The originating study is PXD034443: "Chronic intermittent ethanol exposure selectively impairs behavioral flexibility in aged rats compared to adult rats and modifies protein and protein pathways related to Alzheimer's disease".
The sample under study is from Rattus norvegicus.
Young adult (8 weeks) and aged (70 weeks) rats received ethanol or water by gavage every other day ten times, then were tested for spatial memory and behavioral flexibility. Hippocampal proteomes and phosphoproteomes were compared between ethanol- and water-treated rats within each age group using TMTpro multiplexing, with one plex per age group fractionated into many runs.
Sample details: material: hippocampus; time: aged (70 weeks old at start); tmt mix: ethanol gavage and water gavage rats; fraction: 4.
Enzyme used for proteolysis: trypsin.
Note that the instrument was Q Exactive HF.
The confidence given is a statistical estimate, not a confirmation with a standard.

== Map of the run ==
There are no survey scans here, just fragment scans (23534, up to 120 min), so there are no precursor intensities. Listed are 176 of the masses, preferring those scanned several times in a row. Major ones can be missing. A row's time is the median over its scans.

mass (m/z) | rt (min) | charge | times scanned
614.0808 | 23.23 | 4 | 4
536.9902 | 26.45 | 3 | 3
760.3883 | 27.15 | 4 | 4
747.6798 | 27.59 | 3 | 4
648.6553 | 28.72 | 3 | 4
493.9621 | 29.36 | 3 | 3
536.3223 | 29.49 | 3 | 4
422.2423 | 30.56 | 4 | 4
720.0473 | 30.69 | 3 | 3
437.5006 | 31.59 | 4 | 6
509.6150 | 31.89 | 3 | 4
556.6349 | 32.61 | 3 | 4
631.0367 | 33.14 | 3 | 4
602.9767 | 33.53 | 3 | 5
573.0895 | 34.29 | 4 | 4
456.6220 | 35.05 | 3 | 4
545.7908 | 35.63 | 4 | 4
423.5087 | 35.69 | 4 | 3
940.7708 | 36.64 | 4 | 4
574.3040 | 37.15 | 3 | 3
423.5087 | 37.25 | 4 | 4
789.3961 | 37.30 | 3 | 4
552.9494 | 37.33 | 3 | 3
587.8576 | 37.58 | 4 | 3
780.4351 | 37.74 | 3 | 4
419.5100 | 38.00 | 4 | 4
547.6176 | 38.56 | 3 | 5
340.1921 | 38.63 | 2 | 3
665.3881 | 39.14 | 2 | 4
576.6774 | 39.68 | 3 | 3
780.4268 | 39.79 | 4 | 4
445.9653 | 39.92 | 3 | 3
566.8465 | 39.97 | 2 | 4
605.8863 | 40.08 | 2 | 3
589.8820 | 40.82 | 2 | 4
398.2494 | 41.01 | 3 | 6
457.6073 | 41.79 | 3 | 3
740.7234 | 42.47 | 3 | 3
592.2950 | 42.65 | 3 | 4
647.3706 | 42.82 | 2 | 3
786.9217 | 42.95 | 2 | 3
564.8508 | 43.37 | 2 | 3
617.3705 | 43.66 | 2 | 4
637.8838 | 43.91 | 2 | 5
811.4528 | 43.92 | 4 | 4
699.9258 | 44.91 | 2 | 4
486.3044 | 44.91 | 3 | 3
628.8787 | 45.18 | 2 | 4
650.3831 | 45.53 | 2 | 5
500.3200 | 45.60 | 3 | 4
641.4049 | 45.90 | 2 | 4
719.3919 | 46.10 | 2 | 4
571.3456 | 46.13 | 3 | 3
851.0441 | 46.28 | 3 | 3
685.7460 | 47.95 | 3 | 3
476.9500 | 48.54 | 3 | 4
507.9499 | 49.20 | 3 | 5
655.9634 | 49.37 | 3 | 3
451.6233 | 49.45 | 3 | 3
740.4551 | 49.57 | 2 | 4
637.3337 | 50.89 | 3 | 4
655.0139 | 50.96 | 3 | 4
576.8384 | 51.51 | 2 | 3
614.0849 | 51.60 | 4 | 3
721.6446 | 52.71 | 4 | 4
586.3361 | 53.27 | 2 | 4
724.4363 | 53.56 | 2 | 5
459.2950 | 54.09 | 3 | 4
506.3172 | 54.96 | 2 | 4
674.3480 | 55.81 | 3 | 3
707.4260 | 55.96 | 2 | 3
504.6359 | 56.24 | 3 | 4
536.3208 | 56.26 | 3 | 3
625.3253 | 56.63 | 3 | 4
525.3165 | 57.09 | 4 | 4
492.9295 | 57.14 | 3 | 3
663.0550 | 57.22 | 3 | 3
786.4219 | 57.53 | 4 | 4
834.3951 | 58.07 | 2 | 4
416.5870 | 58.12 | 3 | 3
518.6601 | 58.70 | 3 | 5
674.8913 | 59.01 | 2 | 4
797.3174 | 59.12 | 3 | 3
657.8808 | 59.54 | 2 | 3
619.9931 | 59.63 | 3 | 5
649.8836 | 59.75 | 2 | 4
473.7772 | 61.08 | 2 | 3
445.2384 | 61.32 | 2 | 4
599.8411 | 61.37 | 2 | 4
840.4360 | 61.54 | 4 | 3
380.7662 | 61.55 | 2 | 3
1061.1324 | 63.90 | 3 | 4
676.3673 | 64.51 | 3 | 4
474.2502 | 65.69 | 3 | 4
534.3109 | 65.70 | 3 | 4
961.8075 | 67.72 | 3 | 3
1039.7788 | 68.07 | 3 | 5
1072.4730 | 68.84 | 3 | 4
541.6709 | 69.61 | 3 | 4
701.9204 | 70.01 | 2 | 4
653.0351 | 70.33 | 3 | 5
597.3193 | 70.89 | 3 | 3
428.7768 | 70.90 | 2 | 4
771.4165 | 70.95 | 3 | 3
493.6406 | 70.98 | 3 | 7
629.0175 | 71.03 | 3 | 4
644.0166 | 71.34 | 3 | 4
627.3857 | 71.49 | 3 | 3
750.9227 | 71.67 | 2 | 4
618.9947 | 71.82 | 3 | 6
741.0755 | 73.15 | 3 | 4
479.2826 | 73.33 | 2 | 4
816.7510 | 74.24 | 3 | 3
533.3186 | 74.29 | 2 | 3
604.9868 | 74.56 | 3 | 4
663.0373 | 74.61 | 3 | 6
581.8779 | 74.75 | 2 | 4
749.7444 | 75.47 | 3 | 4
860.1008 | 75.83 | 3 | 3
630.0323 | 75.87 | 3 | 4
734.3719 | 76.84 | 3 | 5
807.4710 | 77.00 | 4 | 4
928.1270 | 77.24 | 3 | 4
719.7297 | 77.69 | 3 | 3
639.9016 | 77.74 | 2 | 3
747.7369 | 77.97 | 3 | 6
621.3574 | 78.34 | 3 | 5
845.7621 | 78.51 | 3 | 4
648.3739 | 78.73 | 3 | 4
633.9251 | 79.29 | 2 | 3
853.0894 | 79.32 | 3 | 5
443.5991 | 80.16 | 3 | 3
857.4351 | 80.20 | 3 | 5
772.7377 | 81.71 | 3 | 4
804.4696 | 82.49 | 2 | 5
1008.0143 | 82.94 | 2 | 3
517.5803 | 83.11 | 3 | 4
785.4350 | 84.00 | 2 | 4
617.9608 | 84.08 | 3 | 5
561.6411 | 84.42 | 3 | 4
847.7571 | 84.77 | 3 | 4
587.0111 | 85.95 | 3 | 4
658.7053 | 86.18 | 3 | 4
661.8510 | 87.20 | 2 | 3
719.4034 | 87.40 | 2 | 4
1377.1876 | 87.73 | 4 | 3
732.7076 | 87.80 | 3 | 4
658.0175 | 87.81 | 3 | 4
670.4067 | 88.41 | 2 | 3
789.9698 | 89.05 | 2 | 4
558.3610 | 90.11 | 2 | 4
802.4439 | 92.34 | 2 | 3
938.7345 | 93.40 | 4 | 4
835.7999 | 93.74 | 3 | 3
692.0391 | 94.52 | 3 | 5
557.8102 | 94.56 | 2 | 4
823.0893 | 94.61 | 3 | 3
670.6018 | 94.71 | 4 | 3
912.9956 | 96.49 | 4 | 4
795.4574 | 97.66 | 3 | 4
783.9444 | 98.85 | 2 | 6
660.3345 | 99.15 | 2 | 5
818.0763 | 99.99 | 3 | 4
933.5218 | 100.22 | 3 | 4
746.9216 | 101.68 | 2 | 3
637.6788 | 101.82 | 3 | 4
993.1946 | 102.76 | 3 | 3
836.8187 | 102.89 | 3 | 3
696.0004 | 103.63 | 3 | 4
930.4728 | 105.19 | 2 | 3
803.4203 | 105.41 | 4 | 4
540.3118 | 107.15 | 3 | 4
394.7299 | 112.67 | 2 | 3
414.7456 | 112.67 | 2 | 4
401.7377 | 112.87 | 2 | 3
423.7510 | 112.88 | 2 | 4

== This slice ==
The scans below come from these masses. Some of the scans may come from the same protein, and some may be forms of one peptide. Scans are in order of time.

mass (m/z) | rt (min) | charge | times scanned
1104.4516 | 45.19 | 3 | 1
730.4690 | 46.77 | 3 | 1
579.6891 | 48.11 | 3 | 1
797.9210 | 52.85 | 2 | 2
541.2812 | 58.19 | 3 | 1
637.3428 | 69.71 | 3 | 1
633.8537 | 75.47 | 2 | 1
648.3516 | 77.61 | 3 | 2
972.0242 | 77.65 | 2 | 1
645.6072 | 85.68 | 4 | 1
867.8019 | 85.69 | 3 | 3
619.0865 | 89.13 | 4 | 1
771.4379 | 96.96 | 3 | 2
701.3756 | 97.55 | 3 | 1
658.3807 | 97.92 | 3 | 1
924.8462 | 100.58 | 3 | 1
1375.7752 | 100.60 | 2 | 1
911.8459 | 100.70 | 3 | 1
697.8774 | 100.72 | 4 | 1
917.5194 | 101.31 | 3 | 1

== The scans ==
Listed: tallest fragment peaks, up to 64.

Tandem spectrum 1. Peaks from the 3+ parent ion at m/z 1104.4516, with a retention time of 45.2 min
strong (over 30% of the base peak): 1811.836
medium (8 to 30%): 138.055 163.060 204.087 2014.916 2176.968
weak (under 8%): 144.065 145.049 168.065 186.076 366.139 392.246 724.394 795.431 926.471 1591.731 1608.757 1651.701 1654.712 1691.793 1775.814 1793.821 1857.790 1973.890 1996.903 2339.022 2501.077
Candidate peptides:
  [TMTpro]-SFANAMYN[Glycan:HexNAc2Hex8]AC[Carbamidomethyl]R, probability 90%
Protein: NPC intracellular cholesterol transporter 1 (Npc1, G3V7K5)
Fragment matches:
m/z 138.055: HexNAc fragment oxonium
m/z 144.065: HexNAc fragment oxonium
m/z 168.065: HexNAc-2H2O oxonium
m/z 186.076: HexNAc-H2O oxonium
m/z 204.087: HexNAc oxonium
m/z 366.139: HexHexNAc oxonium
m/z 392.246: b1
m/z 724.394: b4
m/z 795.431: b5
m/z 926.471: b6
m/z 1608.757: Y0
m/z 1811.836: Y1
m/z 2014.916: Y2
m/z 2176.968: Y3
m/z 2339.022: Y4
m/z 2501.077: Y5

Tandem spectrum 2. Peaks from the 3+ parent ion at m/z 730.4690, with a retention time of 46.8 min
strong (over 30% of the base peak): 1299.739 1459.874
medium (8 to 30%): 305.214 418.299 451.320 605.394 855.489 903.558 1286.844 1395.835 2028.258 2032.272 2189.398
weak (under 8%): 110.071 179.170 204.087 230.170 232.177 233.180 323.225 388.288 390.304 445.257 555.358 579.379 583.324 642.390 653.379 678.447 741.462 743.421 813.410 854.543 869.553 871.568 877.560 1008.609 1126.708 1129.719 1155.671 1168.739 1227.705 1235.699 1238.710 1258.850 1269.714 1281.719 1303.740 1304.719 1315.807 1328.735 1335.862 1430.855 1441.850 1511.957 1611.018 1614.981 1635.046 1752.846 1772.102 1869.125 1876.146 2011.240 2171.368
Candidate peptides:
  [TMTpro]-LHSVLK[TMTpro]PQVQK[TMTpro], probability 99%
Protein: Synaptojanin-1 (Synj1, Q62910)
Fragment matches:
m/z 110.071: Imm-H
m/z 305.214: tag ion
m/z 390.304: a1
m/z 418.299: b1
m/z 451.320: y1
m/z 555.358: b2
m/z 579.379: y2
m/z 642.390: b3
m/z 678.447: y3
m/z 741.462: b4
m/z 854.543: b5
m/z 903.558: y5
m/z 1258.850: a6
m/z 1286.844: b6
m/z 1335.862: y6
m/z 1511.957: b8
m/z 1611.018: b9
m/z 1635.046: y9
m/z 1772.102: y10
m/z 2189.398: prec

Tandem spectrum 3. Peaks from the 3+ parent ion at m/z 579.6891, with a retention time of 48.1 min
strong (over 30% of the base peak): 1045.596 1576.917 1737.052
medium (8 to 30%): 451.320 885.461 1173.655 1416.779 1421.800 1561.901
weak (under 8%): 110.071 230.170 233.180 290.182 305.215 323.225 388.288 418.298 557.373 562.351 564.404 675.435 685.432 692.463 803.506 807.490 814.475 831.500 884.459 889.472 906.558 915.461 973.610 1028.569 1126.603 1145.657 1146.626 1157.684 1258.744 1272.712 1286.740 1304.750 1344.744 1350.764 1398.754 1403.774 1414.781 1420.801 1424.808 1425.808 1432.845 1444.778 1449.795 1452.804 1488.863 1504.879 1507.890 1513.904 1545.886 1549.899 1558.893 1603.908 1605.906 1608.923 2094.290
Candidate peptides:
  [TMTpro]-LRQEVDQLK[TMTpro], probability 99%
Protein: Liprin-alpha-4 (Ppfia4, Q91Z80)
Fragment matches:
m/z 305.215: tag ion
m/z 418.298: b1
m/z 451.320: y1
m/z 557.373: b2-NH3
m/z 564.404: y2
m/z 675.435: y3-NH3
m/z 685.432: b3-NH3
m/z 692.463: y3
m/z 803.506: a4
m/z 807.490: y4
m/z 814.475: b4-NH3
m/z 831.500: b4
m/z 906.558: y5
m/z 1028.569: b6-NH3
m/z 1045.596: b6
m/z 1145.657: y7-H2O
m/z 1146.626: y7-NH3
m/z 1173.655: b7
m/z 1258.744: a8
m/z 1286.740: b8
m/z 1737.052: prec

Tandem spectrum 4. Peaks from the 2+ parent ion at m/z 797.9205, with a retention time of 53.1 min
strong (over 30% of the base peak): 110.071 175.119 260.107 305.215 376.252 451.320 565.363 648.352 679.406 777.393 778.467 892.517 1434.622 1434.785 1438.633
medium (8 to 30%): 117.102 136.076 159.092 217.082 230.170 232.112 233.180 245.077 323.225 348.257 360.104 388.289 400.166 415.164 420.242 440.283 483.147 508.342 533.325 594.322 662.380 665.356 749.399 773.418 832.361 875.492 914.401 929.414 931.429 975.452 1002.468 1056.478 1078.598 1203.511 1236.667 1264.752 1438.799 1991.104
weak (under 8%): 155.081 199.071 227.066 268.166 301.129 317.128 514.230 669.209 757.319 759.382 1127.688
Candidate peptides:
  VC[Carbamidomethyl]VGTWNVNGGK[TMTpro], probability 99%
Protein: Synaptojanin-1 (Synj1, Q62910)
Fragment matches:
m/z 159.092: Imm-W
m/z 232.112: a2
m/z 260.107: b2
m/z 305.215: tag ion
m/z 317.128: int C[Carbamidomethyl]VG
m/z 451.320: y1
m/z 508.342: y2
m/z 565.363: y3
m/z 662.380: y4-NH3
m/z 679.406: y4
m/z 875.492: y6-NH3
m/z 892.517: y6
m/z 1078.598: y7
m/z 1236.667: y9

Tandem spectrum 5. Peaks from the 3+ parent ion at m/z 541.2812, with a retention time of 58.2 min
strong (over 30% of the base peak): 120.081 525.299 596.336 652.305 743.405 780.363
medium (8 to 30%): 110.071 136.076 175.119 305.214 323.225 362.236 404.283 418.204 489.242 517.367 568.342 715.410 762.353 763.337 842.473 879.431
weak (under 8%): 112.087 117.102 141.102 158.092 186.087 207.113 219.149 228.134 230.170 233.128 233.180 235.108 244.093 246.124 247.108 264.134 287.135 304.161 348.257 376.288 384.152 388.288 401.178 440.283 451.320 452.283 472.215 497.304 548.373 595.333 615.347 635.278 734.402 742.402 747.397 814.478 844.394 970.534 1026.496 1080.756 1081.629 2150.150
Candidate peptides:
  [TMTpro]-GYAFVQYANER, probability 99%
Protein: RALY heterogeneous nuclear ribonucleoprotein (Raly, E9PTI6)
Fragment matches:
m/z 112.087: Imm-R-NH3
m/z 120.081: Imm-F
m/z 136.076: Imm-Y
m/z 158.092: y1-NH3
m/z 175.119: y1
m/z 186.087: int AN
m/z 207.113: int YA-CO
m/z 228.134: int VQ
m/z 235.108: int YA
m/z 244.093: int NE
m/z 287.135: y2-NH3
m/z 304.161: y2
m/z 305.214: tag ion
m/z 362.236: b1
m/z 401.178: y3-NH3
m/z 418.204: y3
m/z 472.215: y4-NH3
m/z 489.242: y4
m/z 497.304: a2
m/z 525.299: b2
m/z 568.342: a3
m/z 596.336: b3
m/z 635.278: y5-NH3
m/z 652.305: y5
m/z 715.410: a4
m/z 743.405: b4
m/z 762.353: y6-H2O
m/z 763.337: y6-NH3
m/z 780.363: y6
m/z 814.478: a5
m/z 842.473: b5
m/z 879.431: y7
m/z 970.534: b6
m/z 1026.496: y8

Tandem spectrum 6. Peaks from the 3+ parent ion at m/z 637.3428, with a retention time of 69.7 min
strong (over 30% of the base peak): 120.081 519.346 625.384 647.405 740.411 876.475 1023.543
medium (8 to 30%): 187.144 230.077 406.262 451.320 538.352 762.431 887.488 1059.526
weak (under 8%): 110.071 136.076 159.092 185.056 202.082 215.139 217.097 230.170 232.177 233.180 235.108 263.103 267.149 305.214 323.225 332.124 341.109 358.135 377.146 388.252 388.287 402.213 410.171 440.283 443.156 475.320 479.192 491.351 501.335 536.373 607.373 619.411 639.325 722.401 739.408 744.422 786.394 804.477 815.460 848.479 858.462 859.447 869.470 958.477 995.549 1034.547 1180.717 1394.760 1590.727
Candidate peptides:
  [TMTpro]-TIQN[Deamidated]NFFDSSK[TMTpro], probability 95%
Protein: Synaptojanin-1 (Synj1, Q62910)
Fragment matches:
m/z 120.081: Imm-F
m/z 202.082: int N[Deamidated]N-CO
m/z 230.077: int N[Deamidated]N
m/z 235.108: int FD-CO
m/z 263.103: int FD
m/z 305.214: tag ion
m/z 358.135: int QN[Deamidated]N
m/z 377.146: int N[Deamidated]NF
m/z 406.262: b1
m/z 410.171: int FFD
m/z 451.320: y1
m/z 491.351: a2
m/z 501.335: b2-H2O
m/z 519.346: b2
m/z 538.352: y2
m/z 607.373: y3-H2O
m/z 619.411: a3
m/z 625.384: y3
m/z 647.405: b3
m/z 722.401: y4-H2O
m/z 740.411: y4
m/z 744.422: b4-H2O
m/z 762.431: b4
m/z 848.479: a5
m/z 858.462: b5-H2O
m/z 859.447: b5-NH3
m/z 869.470: y5-H2O
m/z 876.475: b5
m/z 995.549: a6
m/z 1023.543: b6
m/z 1034.547: y6

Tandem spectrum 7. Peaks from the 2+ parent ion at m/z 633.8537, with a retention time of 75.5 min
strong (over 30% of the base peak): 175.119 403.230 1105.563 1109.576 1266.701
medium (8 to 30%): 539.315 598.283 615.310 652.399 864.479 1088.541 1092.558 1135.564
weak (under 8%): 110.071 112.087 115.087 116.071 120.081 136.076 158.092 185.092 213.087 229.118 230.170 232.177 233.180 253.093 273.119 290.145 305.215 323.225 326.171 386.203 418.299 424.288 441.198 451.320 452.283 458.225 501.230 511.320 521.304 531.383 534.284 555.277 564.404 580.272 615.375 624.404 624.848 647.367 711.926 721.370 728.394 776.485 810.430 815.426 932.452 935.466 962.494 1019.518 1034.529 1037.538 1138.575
Candidate peptides:
  [TMTpro]-FSIPDLDR, probability 99%
Protein: Protein DPCD (Dpcd, Q6AYM4)
Fragment matches:
m/z 112.087: Imm-R-NH3
m/z 120.081: Imm-F
m/z 158.092: y1-NH3
m/z 175.119: y1
m/z 273.119: y2-NH3
m/z 290.145: y2
m/z 305.215: tag ion
m/z 326.171: int IPD
m/z 386.203: y3-NH3
m/z 403.230: y3
m/z 424.288: a1
m/z 441.198: int PDLD
m/z 452.283: b1
m/z 501.230: y4-NH3
m/z 511.320: a2
m/z 521.304: b2-H2O
m/z 539.315: b2
m/z 598.283: y5-NH3
m/z 615.310: y5
m/z 624.404: a3
m/z 624.848: prec-H2O++
m/z 652.399: b3
m/z 728.394: y6
m/z 815.426: y7
m/z 864.479: b5
m/z 1266.701: prec

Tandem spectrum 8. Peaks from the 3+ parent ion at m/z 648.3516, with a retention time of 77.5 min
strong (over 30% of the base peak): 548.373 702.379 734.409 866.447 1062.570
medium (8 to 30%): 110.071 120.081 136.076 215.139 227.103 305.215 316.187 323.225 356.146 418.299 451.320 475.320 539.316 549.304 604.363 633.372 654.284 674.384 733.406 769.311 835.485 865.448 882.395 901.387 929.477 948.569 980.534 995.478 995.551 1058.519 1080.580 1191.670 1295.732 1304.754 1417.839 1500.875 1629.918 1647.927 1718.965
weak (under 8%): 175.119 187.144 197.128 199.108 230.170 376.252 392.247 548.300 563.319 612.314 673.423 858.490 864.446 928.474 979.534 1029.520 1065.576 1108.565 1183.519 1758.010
Candidate peptides:
  [TMTpro]-VTSSGVLLLDNYSDR, probability 90%
Protein: 3',5'-cyclic-AMP phosphodiesterase 4D (Pde4d, P14270) (or a close relative)
Fragment matches:
m/z 136.076: Imm-Y
m/z 175.119: y1
m/z 305.215: tag ion
m/z 654.284: y5
m/z 769.311: y6
m/z 835.485: b6
m/z 882.395: y7
m/z 948.569: b7
m/z 995.478: y8
m/z 1108.565: y9

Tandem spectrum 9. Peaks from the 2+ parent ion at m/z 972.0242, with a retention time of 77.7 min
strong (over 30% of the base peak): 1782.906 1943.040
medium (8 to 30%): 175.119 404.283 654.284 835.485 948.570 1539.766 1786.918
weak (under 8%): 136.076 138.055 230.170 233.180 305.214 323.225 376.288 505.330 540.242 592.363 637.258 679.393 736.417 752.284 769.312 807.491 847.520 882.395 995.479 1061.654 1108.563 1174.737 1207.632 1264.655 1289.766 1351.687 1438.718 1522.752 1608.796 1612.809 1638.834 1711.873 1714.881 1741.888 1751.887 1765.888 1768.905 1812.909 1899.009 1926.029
Same neutral mass as scan 8, at another charge and at about the same time. The peaks in common include scan 8's b6, b7, y1, y5, y6, y7, y8 and y9.
Candidate peptides:
  [TMTpro]-VTSSGVLLLDNYSDR, probability 99%
Protein: 3',5'-cyclic-AMP phosphodiesterase 4D (Pde4d, P14270) (or a close relative)
Fragment matches:
m/z 136.076: Imm-Y
m/z 175.119: y1
m/z 305.214: tag ion
m/z 376.288: a1
m/z 404.283: b1
m/z 505.330: b2
m/z 540.242: y4
m/z 592.363: b3
m/z 637.258: y5-NH3
m/z 654.284: y5
m/z 679.393: b4
m/z 736.417: b5
m/z 752.284: y6-NH3
m/z 769.312: y6
m/z 807.491: a6
m/z 835.485: b6
m/z 882.395: y7
m/z 948.570: b7
m/z 995.479: y8
m/z 1061.654: b8
m/z 1108.563: y9
m/z 1174.737: b9
m/z 1207.632: y10
m/z 1264.655: y11
m/z 1289.766: b10
m/z 1351.687: y12
m/z 1438.718: y13
m/z 1522.752: y14-NH3
m/z 1539.766: y14
m/z 1943.040: prec

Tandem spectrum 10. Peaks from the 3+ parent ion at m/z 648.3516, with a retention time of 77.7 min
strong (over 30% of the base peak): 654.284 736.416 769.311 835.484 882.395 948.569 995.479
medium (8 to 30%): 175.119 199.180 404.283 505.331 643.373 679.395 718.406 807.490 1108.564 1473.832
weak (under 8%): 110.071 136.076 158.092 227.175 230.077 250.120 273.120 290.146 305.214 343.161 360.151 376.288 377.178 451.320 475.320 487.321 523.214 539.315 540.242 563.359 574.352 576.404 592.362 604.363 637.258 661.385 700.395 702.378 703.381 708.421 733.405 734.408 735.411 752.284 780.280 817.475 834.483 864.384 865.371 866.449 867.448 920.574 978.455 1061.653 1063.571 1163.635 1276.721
Same precursor as scan 8 and at about the same time. Shared peaks include that scan's b6, b7, y1, y5, y6, y7, y8 and y9.
Candidate peptides:
  [TMTpro]-VTSSGVLLLDNYSDR, probability 99%
Protein: 3',5'-cyclic-AMP phosphodiesterase 4D (Pde4d, P14270) (or a close relative)
Fragment matches:
m/z 136.076: Imm-Y
m/z 158.092: y1-NH3
m/z 175.119: y1
m/z 199.180: int LL-CO
m/z 227.175: int LL
m/z 230.077: int DN
m/z 273.120: y2-NH3
m/z 290.146: y2
m/z 305.214: tag ion
m/z 343.161: int LDN
m/z 360.151: y3-NH3
m/z 376.288: a1
m/z 377.178: y3
m/z 404.283: b1
m/z 487.321: b2-H2O
m/z 505.331: b2
m/z 523.214: y4-NH3
m/z 540.242: y4
m/z 574.352: b3-H2O
m/z 592.362: b3
m/z 637.258: y5-NH3
m/z 654.284: y5
m/z 661.385: b4-H2O
m/z 679.395: b4
m/z 708.421: a5
m/z 718.406: b5-H2O
m/z 736.416: b5
m/z 752.284: y6-NH3
m/z 769.311: y6
m/z 807.490: a6
m/z 817.475: b6-H2O
m/z 835.484: b6
m/z 864.384: y7-H2O
m/z 865.371: y7-NH3
m/z 882.395: y7
m/z 920.574: a7
m/z 948.569: b7
m/z 978.455: y8-NH3
m/z 995.479: y8
m/z 1061.653: b8
m/z 1108.564: y9

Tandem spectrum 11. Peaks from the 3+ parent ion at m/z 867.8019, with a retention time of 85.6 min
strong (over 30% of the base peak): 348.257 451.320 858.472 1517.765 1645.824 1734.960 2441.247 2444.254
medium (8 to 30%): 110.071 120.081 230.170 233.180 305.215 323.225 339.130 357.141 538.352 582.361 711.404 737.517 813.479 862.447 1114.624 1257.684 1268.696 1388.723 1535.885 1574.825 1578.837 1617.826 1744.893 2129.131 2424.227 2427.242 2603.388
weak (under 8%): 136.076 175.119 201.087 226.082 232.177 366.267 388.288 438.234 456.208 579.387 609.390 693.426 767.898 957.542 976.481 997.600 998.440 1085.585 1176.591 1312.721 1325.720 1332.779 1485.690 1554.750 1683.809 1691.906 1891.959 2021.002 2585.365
Candidate peptides:
  [TMTpro]-QQNWDSLIAGDQLINQK[TMTpro] + a sodium ion in place of a proton (+21.982 Da) (site open), probability 40%
Protein: Synaptojanin-1 (Synj1, Q62910), if the peptide is right
Fragment matches:
m/z 305.215: tag ion
m/z 451.320: y1
m/z 579.387: y2
m/z 693.426: y3
m/z 862.447: y13-NH3++
m/z 976.481: b5
m/z 1176.591: b7
m/z 1312.721: y9
m/z 1554.750: b11
m/z 1891.959: b14-NH3

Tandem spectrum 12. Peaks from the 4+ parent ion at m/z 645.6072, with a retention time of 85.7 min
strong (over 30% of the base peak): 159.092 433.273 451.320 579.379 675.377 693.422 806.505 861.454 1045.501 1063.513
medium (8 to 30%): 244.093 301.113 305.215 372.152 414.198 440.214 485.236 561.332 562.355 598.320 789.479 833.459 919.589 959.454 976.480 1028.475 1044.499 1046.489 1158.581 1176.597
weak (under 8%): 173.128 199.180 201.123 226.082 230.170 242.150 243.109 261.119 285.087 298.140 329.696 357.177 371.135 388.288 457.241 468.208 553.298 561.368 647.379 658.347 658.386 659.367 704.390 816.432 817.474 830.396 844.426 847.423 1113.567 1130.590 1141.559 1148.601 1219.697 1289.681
Candidate peptides:
  [TMTpro]-QQNWDSLIAGDQLINQK[TMTpro], probability 99%
Protein: Synaptojanin-1 (Synj1, Q62910)
Fragment matches:
m/z 159.092: Imm-W
m/z 173.128: int SL-CO
m/z 201.123: int SL
m/z 242.150: int QL
m/z 243.109: int QN
m/z 244.093: int DQ
m/z 301.113: int GDQ
m/z 305.215: tag ion
m/z 357.177: int DQL
m/z 372.152: int AGDQ
m/z 414.198: int GDQL
m/z 433.273: b1
m/z 451.320: y1
m/z 561.332: b2
m/z 561.368: y2-H2O
m/z 562.355: y2-NH3
m/z 579.379: y2
m/z 647.379: a3
m/z 658.347: b3-NH3
m/z 675.377: b3
m/z 693.422: y3
m/z 789.479: y4-NH3
m/z 806.505: y4
m/z 833.459: a4
m/z 844.426: b4-NH3
m/z 861.454: b4
m/z 919.589: y5
m/z 959.454: b5-NH3
m/z 976.480: b5
m/z 1045.501: b6-H2O
m/z 1046.489: b6-NH3
m/z 1063.513: b6
m/z 1148.601: a7
m/z 1158.581: b7-H2O
m/z 1176.597: b7
m/z 1219.697: y8
m/z 1289.681: b8

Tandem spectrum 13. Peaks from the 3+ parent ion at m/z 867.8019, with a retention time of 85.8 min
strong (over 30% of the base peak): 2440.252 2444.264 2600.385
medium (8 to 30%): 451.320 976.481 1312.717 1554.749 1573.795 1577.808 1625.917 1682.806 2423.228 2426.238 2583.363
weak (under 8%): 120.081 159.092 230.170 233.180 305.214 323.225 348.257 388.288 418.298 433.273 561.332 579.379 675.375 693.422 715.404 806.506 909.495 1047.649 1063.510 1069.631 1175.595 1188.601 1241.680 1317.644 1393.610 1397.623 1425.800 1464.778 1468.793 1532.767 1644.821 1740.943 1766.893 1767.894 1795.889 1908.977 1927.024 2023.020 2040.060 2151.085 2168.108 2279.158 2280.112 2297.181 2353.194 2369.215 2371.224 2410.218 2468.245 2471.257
Relative to scan 12, the neutral mass is about 21.98 Da heavier. The peaks in common include scan 12's b2, b3, b5, b6, y1, y2, y3 and y4. Shifted by that mass: that scan's y8 to 1241.680.
Candidate peptides:
  [TMTpro]-QQNWDSLIAGDQLINQK[TMTpro] with a sodium ion in place of a proton (+21.982 Da) (unlocalised), probability 90%
Protein: Synaptojanin-1 (Synj1, Q62910)
Fragment matches:
m/z 159.092: Imm-W
m/z 305.214: tag ion
m/z 433.273: b1
m/z 451.320: y1
m/z 561.332: b2
m/z 579.379: y2
m/z 675.375: b3
m/z 693.422: y3
m/z 806.506: y4
m/z 976.481: b5
m/z 1047.649: y6
m/z 1063.510: b6
m/z 1241.680: y8
m/z 1312.717: y9
m/z 1425.800: y10
m/z 1554.749: b11
m/z 1625.917: y12
m/z 1682.806: b12
m/z 1740.943: y13
m/z 1767.894: a13
m/z 1795.889: b13
m/z 1908.977: b14
m/z 1927.024: y14
m/z 2023.020: b15
m/z 2151.085: b16

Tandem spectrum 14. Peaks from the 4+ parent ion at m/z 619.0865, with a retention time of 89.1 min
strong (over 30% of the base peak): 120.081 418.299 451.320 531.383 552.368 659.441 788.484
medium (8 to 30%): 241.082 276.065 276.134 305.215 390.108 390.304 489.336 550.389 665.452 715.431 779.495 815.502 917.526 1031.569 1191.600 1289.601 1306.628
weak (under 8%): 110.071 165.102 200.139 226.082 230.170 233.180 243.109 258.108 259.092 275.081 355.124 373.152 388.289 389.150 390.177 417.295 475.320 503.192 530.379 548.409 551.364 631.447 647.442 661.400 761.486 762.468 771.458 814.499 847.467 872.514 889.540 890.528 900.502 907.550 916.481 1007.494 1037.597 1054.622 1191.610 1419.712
Candidate peptides:
  [TMTpro]-LLQEENC[Carbamidomethyl]DIFQNLTK[TMTpro], probability 99%
Protein: 3',5'-cyclic-AMP phosphodiesterase 4D (Pde4d, P14270)
Fragment matches:
m/z 120.081: Imm-F
m/z 241.082: int EE-H2O
m/z 243.109: int QN
m/z 258.108: int QE
m/z 259.092: int EE
m/z 275.081: int NC[Carbamidomethyl]
m/z 276.065: int C[Carbamidomethyl]D
m/z 276.134: int FQ
m/z 305.215: tag ion
m/z 389.150: int C[Carbamidomethyl]DI
m/z 390.108: int NC[Carbamidomethyl]D
m/z 390.177: int FQN
m/z 390.304: a1
m/z 418.299: b1
m/z 451.320: y1
m/z 503.192: int NC[Carbamidomethyl]DI
m/z 531.383: b2
m/z 552.368: y2
m/z 631.447: a3
m/z 647.442: y3-H2O
m/z 659.441: b3
m/z 665.452: y3
m/z 761.486: y4-H2O
m/z 762.468: y4-NH3
m/z 771.458: b4-NH3
m/z 779.495: y4
m/z 788.484: b4
m/z 889.540: y5-H2O
m/z 890.528: y5-NH3
m/z 900.502: b5-NH3
m/z 907.550: y5
m/z 917.526: b5
m/z 1031.569: b6
m/z 1037.597: y6-NH3
m/z 1054.622: y6
m/z 1191.600: b7
m/z 1289.601: b8-NH3
m/z 1306.628: b8
m/z 1419.712: b9

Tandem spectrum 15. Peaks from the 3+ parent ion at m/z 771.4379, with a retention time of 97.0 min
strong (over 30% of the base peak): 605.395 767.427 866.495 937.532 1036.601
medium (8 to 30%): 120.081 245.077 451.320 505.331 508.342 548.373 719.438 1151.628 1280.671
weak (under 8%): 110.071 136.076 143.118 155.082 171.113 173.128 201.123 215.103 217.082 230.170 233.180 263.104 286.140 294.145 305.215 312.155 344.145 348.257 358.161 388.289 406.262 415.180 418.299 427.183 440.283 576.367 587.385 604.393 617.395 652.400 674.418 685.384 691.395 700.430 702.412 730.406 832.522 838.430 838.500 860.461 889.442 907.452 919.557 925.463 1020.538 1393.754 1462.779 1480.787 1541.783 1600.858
Candidate peptides:
  [TMTpro]-TVFDVAVDELSLNPGK[TMTpro], probability 99%
Protein: Hexokinase-2 (Hk2, P27881)
Fragment matches:
m/z 120.081: Imm-F
m/z 143.118: int VA-CO
m/z 155.082: int PG
m/z 171.113: int VA
m/z 173.128: int LS-CO
m/z 201.123: int LS
m/z 215.103: int DV
m/z 217.082: int DE-CO
m/z 245.077: int DE
m/z 263.104: int FD
m/z 286.140: int DVA
m/z 305.215: tag ion
m/z 344.145: int VDE
m/z 358.161: int DEL
m/z 406.262: b1
m/z 415.180: int AVDE
m/z 451.320: y1
m/z 505.331: b2
m/z 508.342: y2
m/z 587.385: y3-H2O
m/z 605.395: y3
m/z 652.400: b3
m/z 702.412: y4-NH3
m/z 719.438: y4
m/z 767.427: b4
m/z 832.522: y5
m/z 838.500: a5
m/z 866.495: b5
m/z 919.557: y6
m/z 937.532: b6
m/z 1036.601: b7
m/z 1151.628: b8
m/z 1280.671: b9
m/z 1393.754: b10
m/z 1462.779: b11-H2O
m/z 1480.787: b11

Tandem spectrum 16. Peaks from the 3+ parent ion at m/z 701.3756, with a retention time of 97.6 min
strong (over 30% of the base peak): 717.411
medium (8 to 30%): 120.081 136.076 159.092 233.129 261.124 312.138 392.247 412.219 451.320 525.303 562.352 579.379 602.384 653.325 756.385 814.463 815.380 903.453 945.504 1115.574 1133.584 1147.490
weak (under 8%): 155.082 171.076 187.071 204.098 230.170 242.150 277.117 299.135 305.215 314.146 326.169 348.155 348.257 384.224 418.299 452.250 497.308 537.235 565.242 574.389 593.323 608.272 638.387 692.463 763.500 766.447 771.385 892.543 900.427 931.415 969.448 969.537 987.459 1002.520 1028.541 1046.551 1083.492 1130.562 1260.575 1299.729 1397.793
Candidate peptides:
  [TMTpro]-SPLDPMTSPGSGLILQAN, probability 90%
Protein: 3',5'-cyclic-AMP phosphodiesterase 4D (Pde4d, P14270)
Fragment matches:
m/z 187.071: y2-NH3
m/z 204.098: y2
m/z 299.135: int PGSG
m/z 305.215: tag ion
m/z 314.146: y3-H2O
m/z 326.169: int PLD
m/z 392.247: b1
m/z 412.219: int PGSGL
m/z 525.303: int PGSGLI
m/z 574.389: a3
m/z 602.384: b3
m/z 717.411: b4
m/z 814.463: b5
m/z 945.504: b6
m/z 969.537: y10
m/z 1028.541: b7-H2O
m/z 1046.551: b7
m/z 1115.574: b8-H2O
m/z 1133.584: b8

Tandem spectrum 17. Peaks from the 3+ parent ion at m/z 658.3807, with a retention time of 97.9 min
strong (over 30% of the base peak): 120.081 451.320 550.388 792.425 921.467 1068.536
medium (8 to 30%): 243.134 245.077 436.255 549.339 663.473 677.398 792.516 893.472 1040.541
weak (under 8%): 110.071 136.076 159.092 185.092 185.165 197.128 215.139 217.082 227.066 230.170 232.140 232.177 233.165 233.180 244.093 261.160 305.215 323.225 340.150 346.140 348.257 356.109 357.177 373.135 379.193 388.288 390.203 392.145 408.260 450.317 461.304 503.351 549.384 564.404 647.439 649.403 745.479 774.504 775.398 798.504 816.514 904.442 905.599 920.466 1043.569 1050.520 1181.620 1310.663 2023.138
Candidate peptides:
  [TMTpro]-MLQDEFLELVK[TMTpro], probability 99%
Protein: Protein SERAC1 (Serac1, A0ABK0L0E4)
Fragment matches:
m/z 120.081: Imm-F
m/z 215.139: int LE-CO
m/z 217.082: int DE-CO
m/z 227.066: int DE-H2O
m/z 233.165: int FL-CO
m/z 243.134: int LE
m/z 244.093: int QD
m/z 245.077: int DE
m/z 261.160: int FL
m/z 305.215: tag ion
m/z 357.177: int LQD
m/z 373.135: int QDE
m/z 390.203: int EFL
m/z 392.145: int DEF
m/z 408.260: a1
m/z 436.255: b1
m/z 451.320: y1
m/z 549.339: b2
m/z 550.388: y2
m/z 649.403: a3
m/z 663.473: y3
m/z 677.398: b3
m/z 774.504: y4-H2O
m/z 775.398: b4-NH3
m/z 792.425: b4
m/z 792.516: y4
m/z 893.472: a5
m/z 904.442: b5-NH3
m/z 905.599: y5
m/z 921.467: b5
m/z 1040.541: a6
m/z 1050.520: b6-H2O
m/z 1068.536: b6
m/z 1181.620: b7
m/z 1310.663: b8

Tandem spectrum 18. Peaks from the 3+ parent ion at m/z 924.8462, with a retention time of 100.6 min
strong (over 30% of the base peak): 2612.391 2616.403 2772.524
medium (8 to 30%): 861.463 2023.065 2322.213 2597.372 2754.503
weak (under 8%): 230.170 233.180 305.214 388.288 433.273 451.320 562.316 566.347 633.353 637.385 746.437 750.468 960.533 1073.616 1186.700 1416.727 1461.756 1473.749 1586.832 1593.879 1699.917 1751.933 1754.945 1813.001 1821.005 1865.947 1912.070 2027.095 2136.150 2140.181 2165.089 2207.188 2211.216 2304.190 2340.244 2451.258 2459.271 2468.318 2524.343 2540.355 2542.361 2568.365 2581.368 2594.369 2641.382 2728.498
Candidate peptides: no confident match

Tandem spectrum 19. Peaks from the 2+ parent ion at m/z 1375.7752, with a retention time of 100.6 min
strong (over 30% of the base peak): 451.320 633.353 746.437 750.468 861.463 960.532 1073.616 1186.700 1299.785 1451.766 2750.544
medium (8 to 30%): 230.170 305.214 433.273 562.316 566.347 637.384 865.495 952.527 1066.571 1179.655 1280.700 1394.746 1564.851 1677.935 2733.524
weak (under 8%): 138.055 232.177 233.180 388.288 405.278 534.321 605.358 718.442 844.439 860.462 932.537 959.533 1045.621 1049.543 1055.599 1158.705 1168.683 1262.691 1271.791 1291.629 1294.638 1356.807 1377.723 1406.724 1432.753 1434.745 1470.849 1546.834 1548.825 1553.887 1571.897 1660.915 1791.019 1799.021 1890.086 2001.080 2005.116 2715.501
Candidate peptides:
  [TMTpro]-QEAIDVLLLGNTLNSDLADK[TMTpro], probability 99%
Protein: Synaptojanin-1 (Synj1, Q62910)
Fragment matches:
m/z 305.214: tag ion
m/z 405.278: a1
m/z 433.273: b1
m/z 451.320: y1
m/z 534.321: a2
m/z 562.316: b2
m/z 566.347: y2
m/z 605.358: a3
m/z 633.353: b3
m/z 637.384: y3
m/z 718.442: a4
m/z 746.437: b4
m/z 750.468: y4
m/z 844.439: b5-NH3
m/z 861.463: b5
m/z 865.495: y5
m/z 932.537: a6
m/z 952.527: y6
m/z 960.532: b6
m/z 1045.621: a7
m/z 1049.543: y7-NH3
m/z 1055.599: b7-H2O
m/z 1066.571: y7
m/z 1073.616: b7
m/z 1158.705: a8
m/z 1168.683: b8-H2O
m/z 1179.655: y8
m/z 1186.700: b8
m/z 1262.691: y9-H2O
m/z 1271.791: a9
m/z 1280.700: y9
m/z 1299.785: b9
m/z 1356.807: b10
m/z 1377.723: y10-NH3
m/z 1394.746: y10
m/z 1434.745: y11-NH3
m/z 1451.766: y11
m/z 1470.849: b11
m/z 1546.834: y12-H2O
m/z 1553.887: b12-H2O
m/z 1564.851: y12
m/z 1571.897: b12
m/z 1660.915: y13-NH3
m/z 1677.935: y13
m/z 1791.019: y14
m/z 1799.021: b14
m/z 1890.086: y15
m/z 2001.080: b16
m/z 2005.116: y16
m/z 2750.544: prec

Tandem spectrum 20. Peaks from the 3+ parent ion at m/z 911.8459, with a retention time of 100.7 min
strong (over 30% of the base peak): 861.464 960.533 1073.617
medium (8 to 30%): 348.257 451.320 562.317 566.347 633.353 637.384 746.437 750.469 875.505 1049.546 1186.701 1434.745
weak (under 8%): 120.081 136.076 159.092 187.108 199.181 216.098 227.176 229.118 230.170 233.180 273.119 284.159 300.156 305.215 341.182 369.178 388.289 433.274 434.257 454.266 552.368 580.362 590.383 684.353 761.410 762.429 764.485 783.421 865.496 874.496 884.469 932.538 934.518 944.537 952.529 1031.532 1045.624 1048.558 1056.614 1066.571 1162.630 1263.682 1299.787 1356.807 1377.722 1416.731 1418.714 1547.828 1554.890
Candidate peptides: no peptide assigned

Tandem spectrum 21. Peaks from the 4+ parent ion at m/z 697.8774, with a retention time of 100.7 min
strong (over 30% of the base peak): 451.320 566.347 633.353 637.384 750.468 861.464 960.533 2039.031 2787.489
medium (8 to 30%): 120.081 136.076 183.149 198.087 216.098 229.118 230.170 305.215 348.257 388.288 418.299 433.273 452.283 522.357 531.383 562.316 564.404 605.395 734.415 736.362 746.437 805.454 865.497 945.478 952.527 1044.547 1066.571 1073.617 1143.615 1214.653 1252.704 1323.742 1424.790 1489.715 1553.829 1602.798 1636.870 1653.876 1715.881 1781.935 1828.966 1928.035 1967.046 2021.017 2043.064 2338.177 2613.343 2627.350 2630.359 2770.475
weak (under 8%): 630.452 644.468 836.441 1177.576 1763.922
Candidate peptides: no confident match

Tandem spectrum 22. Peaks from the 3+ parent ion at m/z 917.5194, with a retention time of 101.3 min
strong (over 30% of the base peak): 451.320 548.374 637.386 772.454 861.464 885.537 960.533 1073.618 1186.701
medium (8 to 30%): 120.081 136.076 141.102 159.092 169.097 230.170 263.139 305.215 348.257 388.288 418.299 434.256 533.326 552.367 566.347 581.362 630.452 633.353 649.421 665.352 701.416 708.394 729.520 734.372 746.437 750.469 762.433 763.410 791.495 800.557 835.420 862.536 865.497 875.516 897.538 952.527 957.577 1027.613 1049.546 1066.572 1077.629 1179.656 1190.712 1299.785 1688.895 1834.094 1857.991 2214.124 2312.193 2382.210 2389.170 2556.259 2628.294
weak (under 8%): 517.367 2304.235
Same neutral mass as scan 19, at another charge. The peaks in common include that scan's y1, y2, y3, y4, y5, y6, y7 and y8.
Candidate peptides:
  [TMTpro]-QEAIDVLLLGNTLNSDLADK[TMTpro], probability 95%
Protein: Synaptojanin-1 (Synj1, Q62910)
Fragment matches:
m/z 305.215: tag ion
m/z 451.320: y1
m/z 566.347: y2
m/z 633.353: b3
m/z 637.386: y3
m/z 746.437: b4
m/z 750.469: y4
m/z 861.464: b5
m/z 865.497: y5
m/z 952.527: y6
m/z 960.533: b6
m/z 1049.546: y7-NH3
m/z 1066.572: y7
m/z 1073.618: b7
m/z 1179.656: y8
m/z 1186.701: b8
m/z 1299.785: b9

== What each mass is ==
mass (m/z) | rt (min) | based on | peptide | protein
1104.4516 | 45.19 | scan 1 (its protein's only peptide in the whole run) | [TMTpro]-SFANAMYN[Glycan:HexNAc2Hex8]AC[Carbamidomethyl]R | Npc1 (rests on one peptide)
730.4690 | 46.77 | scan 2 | [TMTpro]-LHSVLK[TMTpro]PQVQK[TMTpro] | Synj1
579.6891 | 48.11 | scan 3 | [TMTpro]-LRQEVDQLK[TMTpro] | Ppfia4
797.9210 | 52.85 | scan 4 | VC[Carbamidomethyl]VGTWNVNGGK[TMTpro] | Synj1
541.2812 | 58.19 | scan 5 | [TMTpro]-GYAFVQYANER | Raly
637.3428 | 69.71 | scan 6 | [TMTpro]-TIQN[Deamidated]NFFDSSK[TMTpro] | Synj1
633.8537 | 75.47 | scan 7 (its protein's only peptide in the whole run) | [TMTpro]-FSIPDLDR | Dpcd (rests on one peptide)
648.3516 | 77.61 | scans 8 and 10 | [TMTpro]-VTSSGVLLLDNYSDR | Pde4d (or a close relative)
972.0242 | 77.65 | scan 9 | [TMTpro]-VTSSGVLLLDNYSDR | Pde4d (or a close relative)
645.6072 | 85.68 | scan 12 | [TMTpro]-QQNWDSLIAGDQLINQK[TMTpro] | Synj1
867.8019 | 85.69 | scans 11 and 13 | [TMTpro]-QQNWDSLIAGDQLINQK[TMTpro] with a sodium ion in place of a proton (+21.982 Da); the site is not settled | Synj1
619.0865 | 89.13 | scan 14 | [TMTpro]-LLQEENC[Carbamidomethyl]DIFQNLTK[TMTpro] | Pde4d
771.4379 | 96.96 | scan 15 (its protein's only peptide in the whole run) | [TMTpro]-TVFDVAVDELSLNPGK[TMTpro] | Hk2 (rests on one peptide)
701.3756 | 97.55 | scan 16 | [TMTpro]-SPLDPMTSPGSGLILQAN | Pde4d
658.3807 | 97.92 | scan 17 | [TMTpro]-MLQDEFLELVK[TMTpro] | Serac1
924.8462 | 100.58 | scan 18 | no label | -
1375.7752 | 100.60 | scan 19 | [TMTpro]-QEAIDVLLLGNTLNSDLADK[TMTpro] | Synj1
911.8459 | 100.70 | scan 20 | no label | -
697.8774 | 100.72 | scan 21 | no label | -
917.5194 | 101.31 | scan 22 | [TMTpro]-QEAIDVLLLGNTLNSDLADK[TMTpro] | Synj1

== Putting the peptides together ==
- Scans 2, 4, 6, 12, 13, 19 and 22: 5 peptides of Synaptojanin-1 (Synj1, Q62910). These scans cover residues 347-357, 462-492, 535-546 and 748-764 of its 1574 residues. Scan 11 may belong here too.
- Scans 8, 9, 10, 14 and 16: 3 peptides of 3',5'-cyclic-AMP phosphodiesterase 4D (Pde4d, P14270). These scans cover residues 159-176, 537-551 and 589-603 of its 803 residues. 1 of the peptides could also come from a close relative.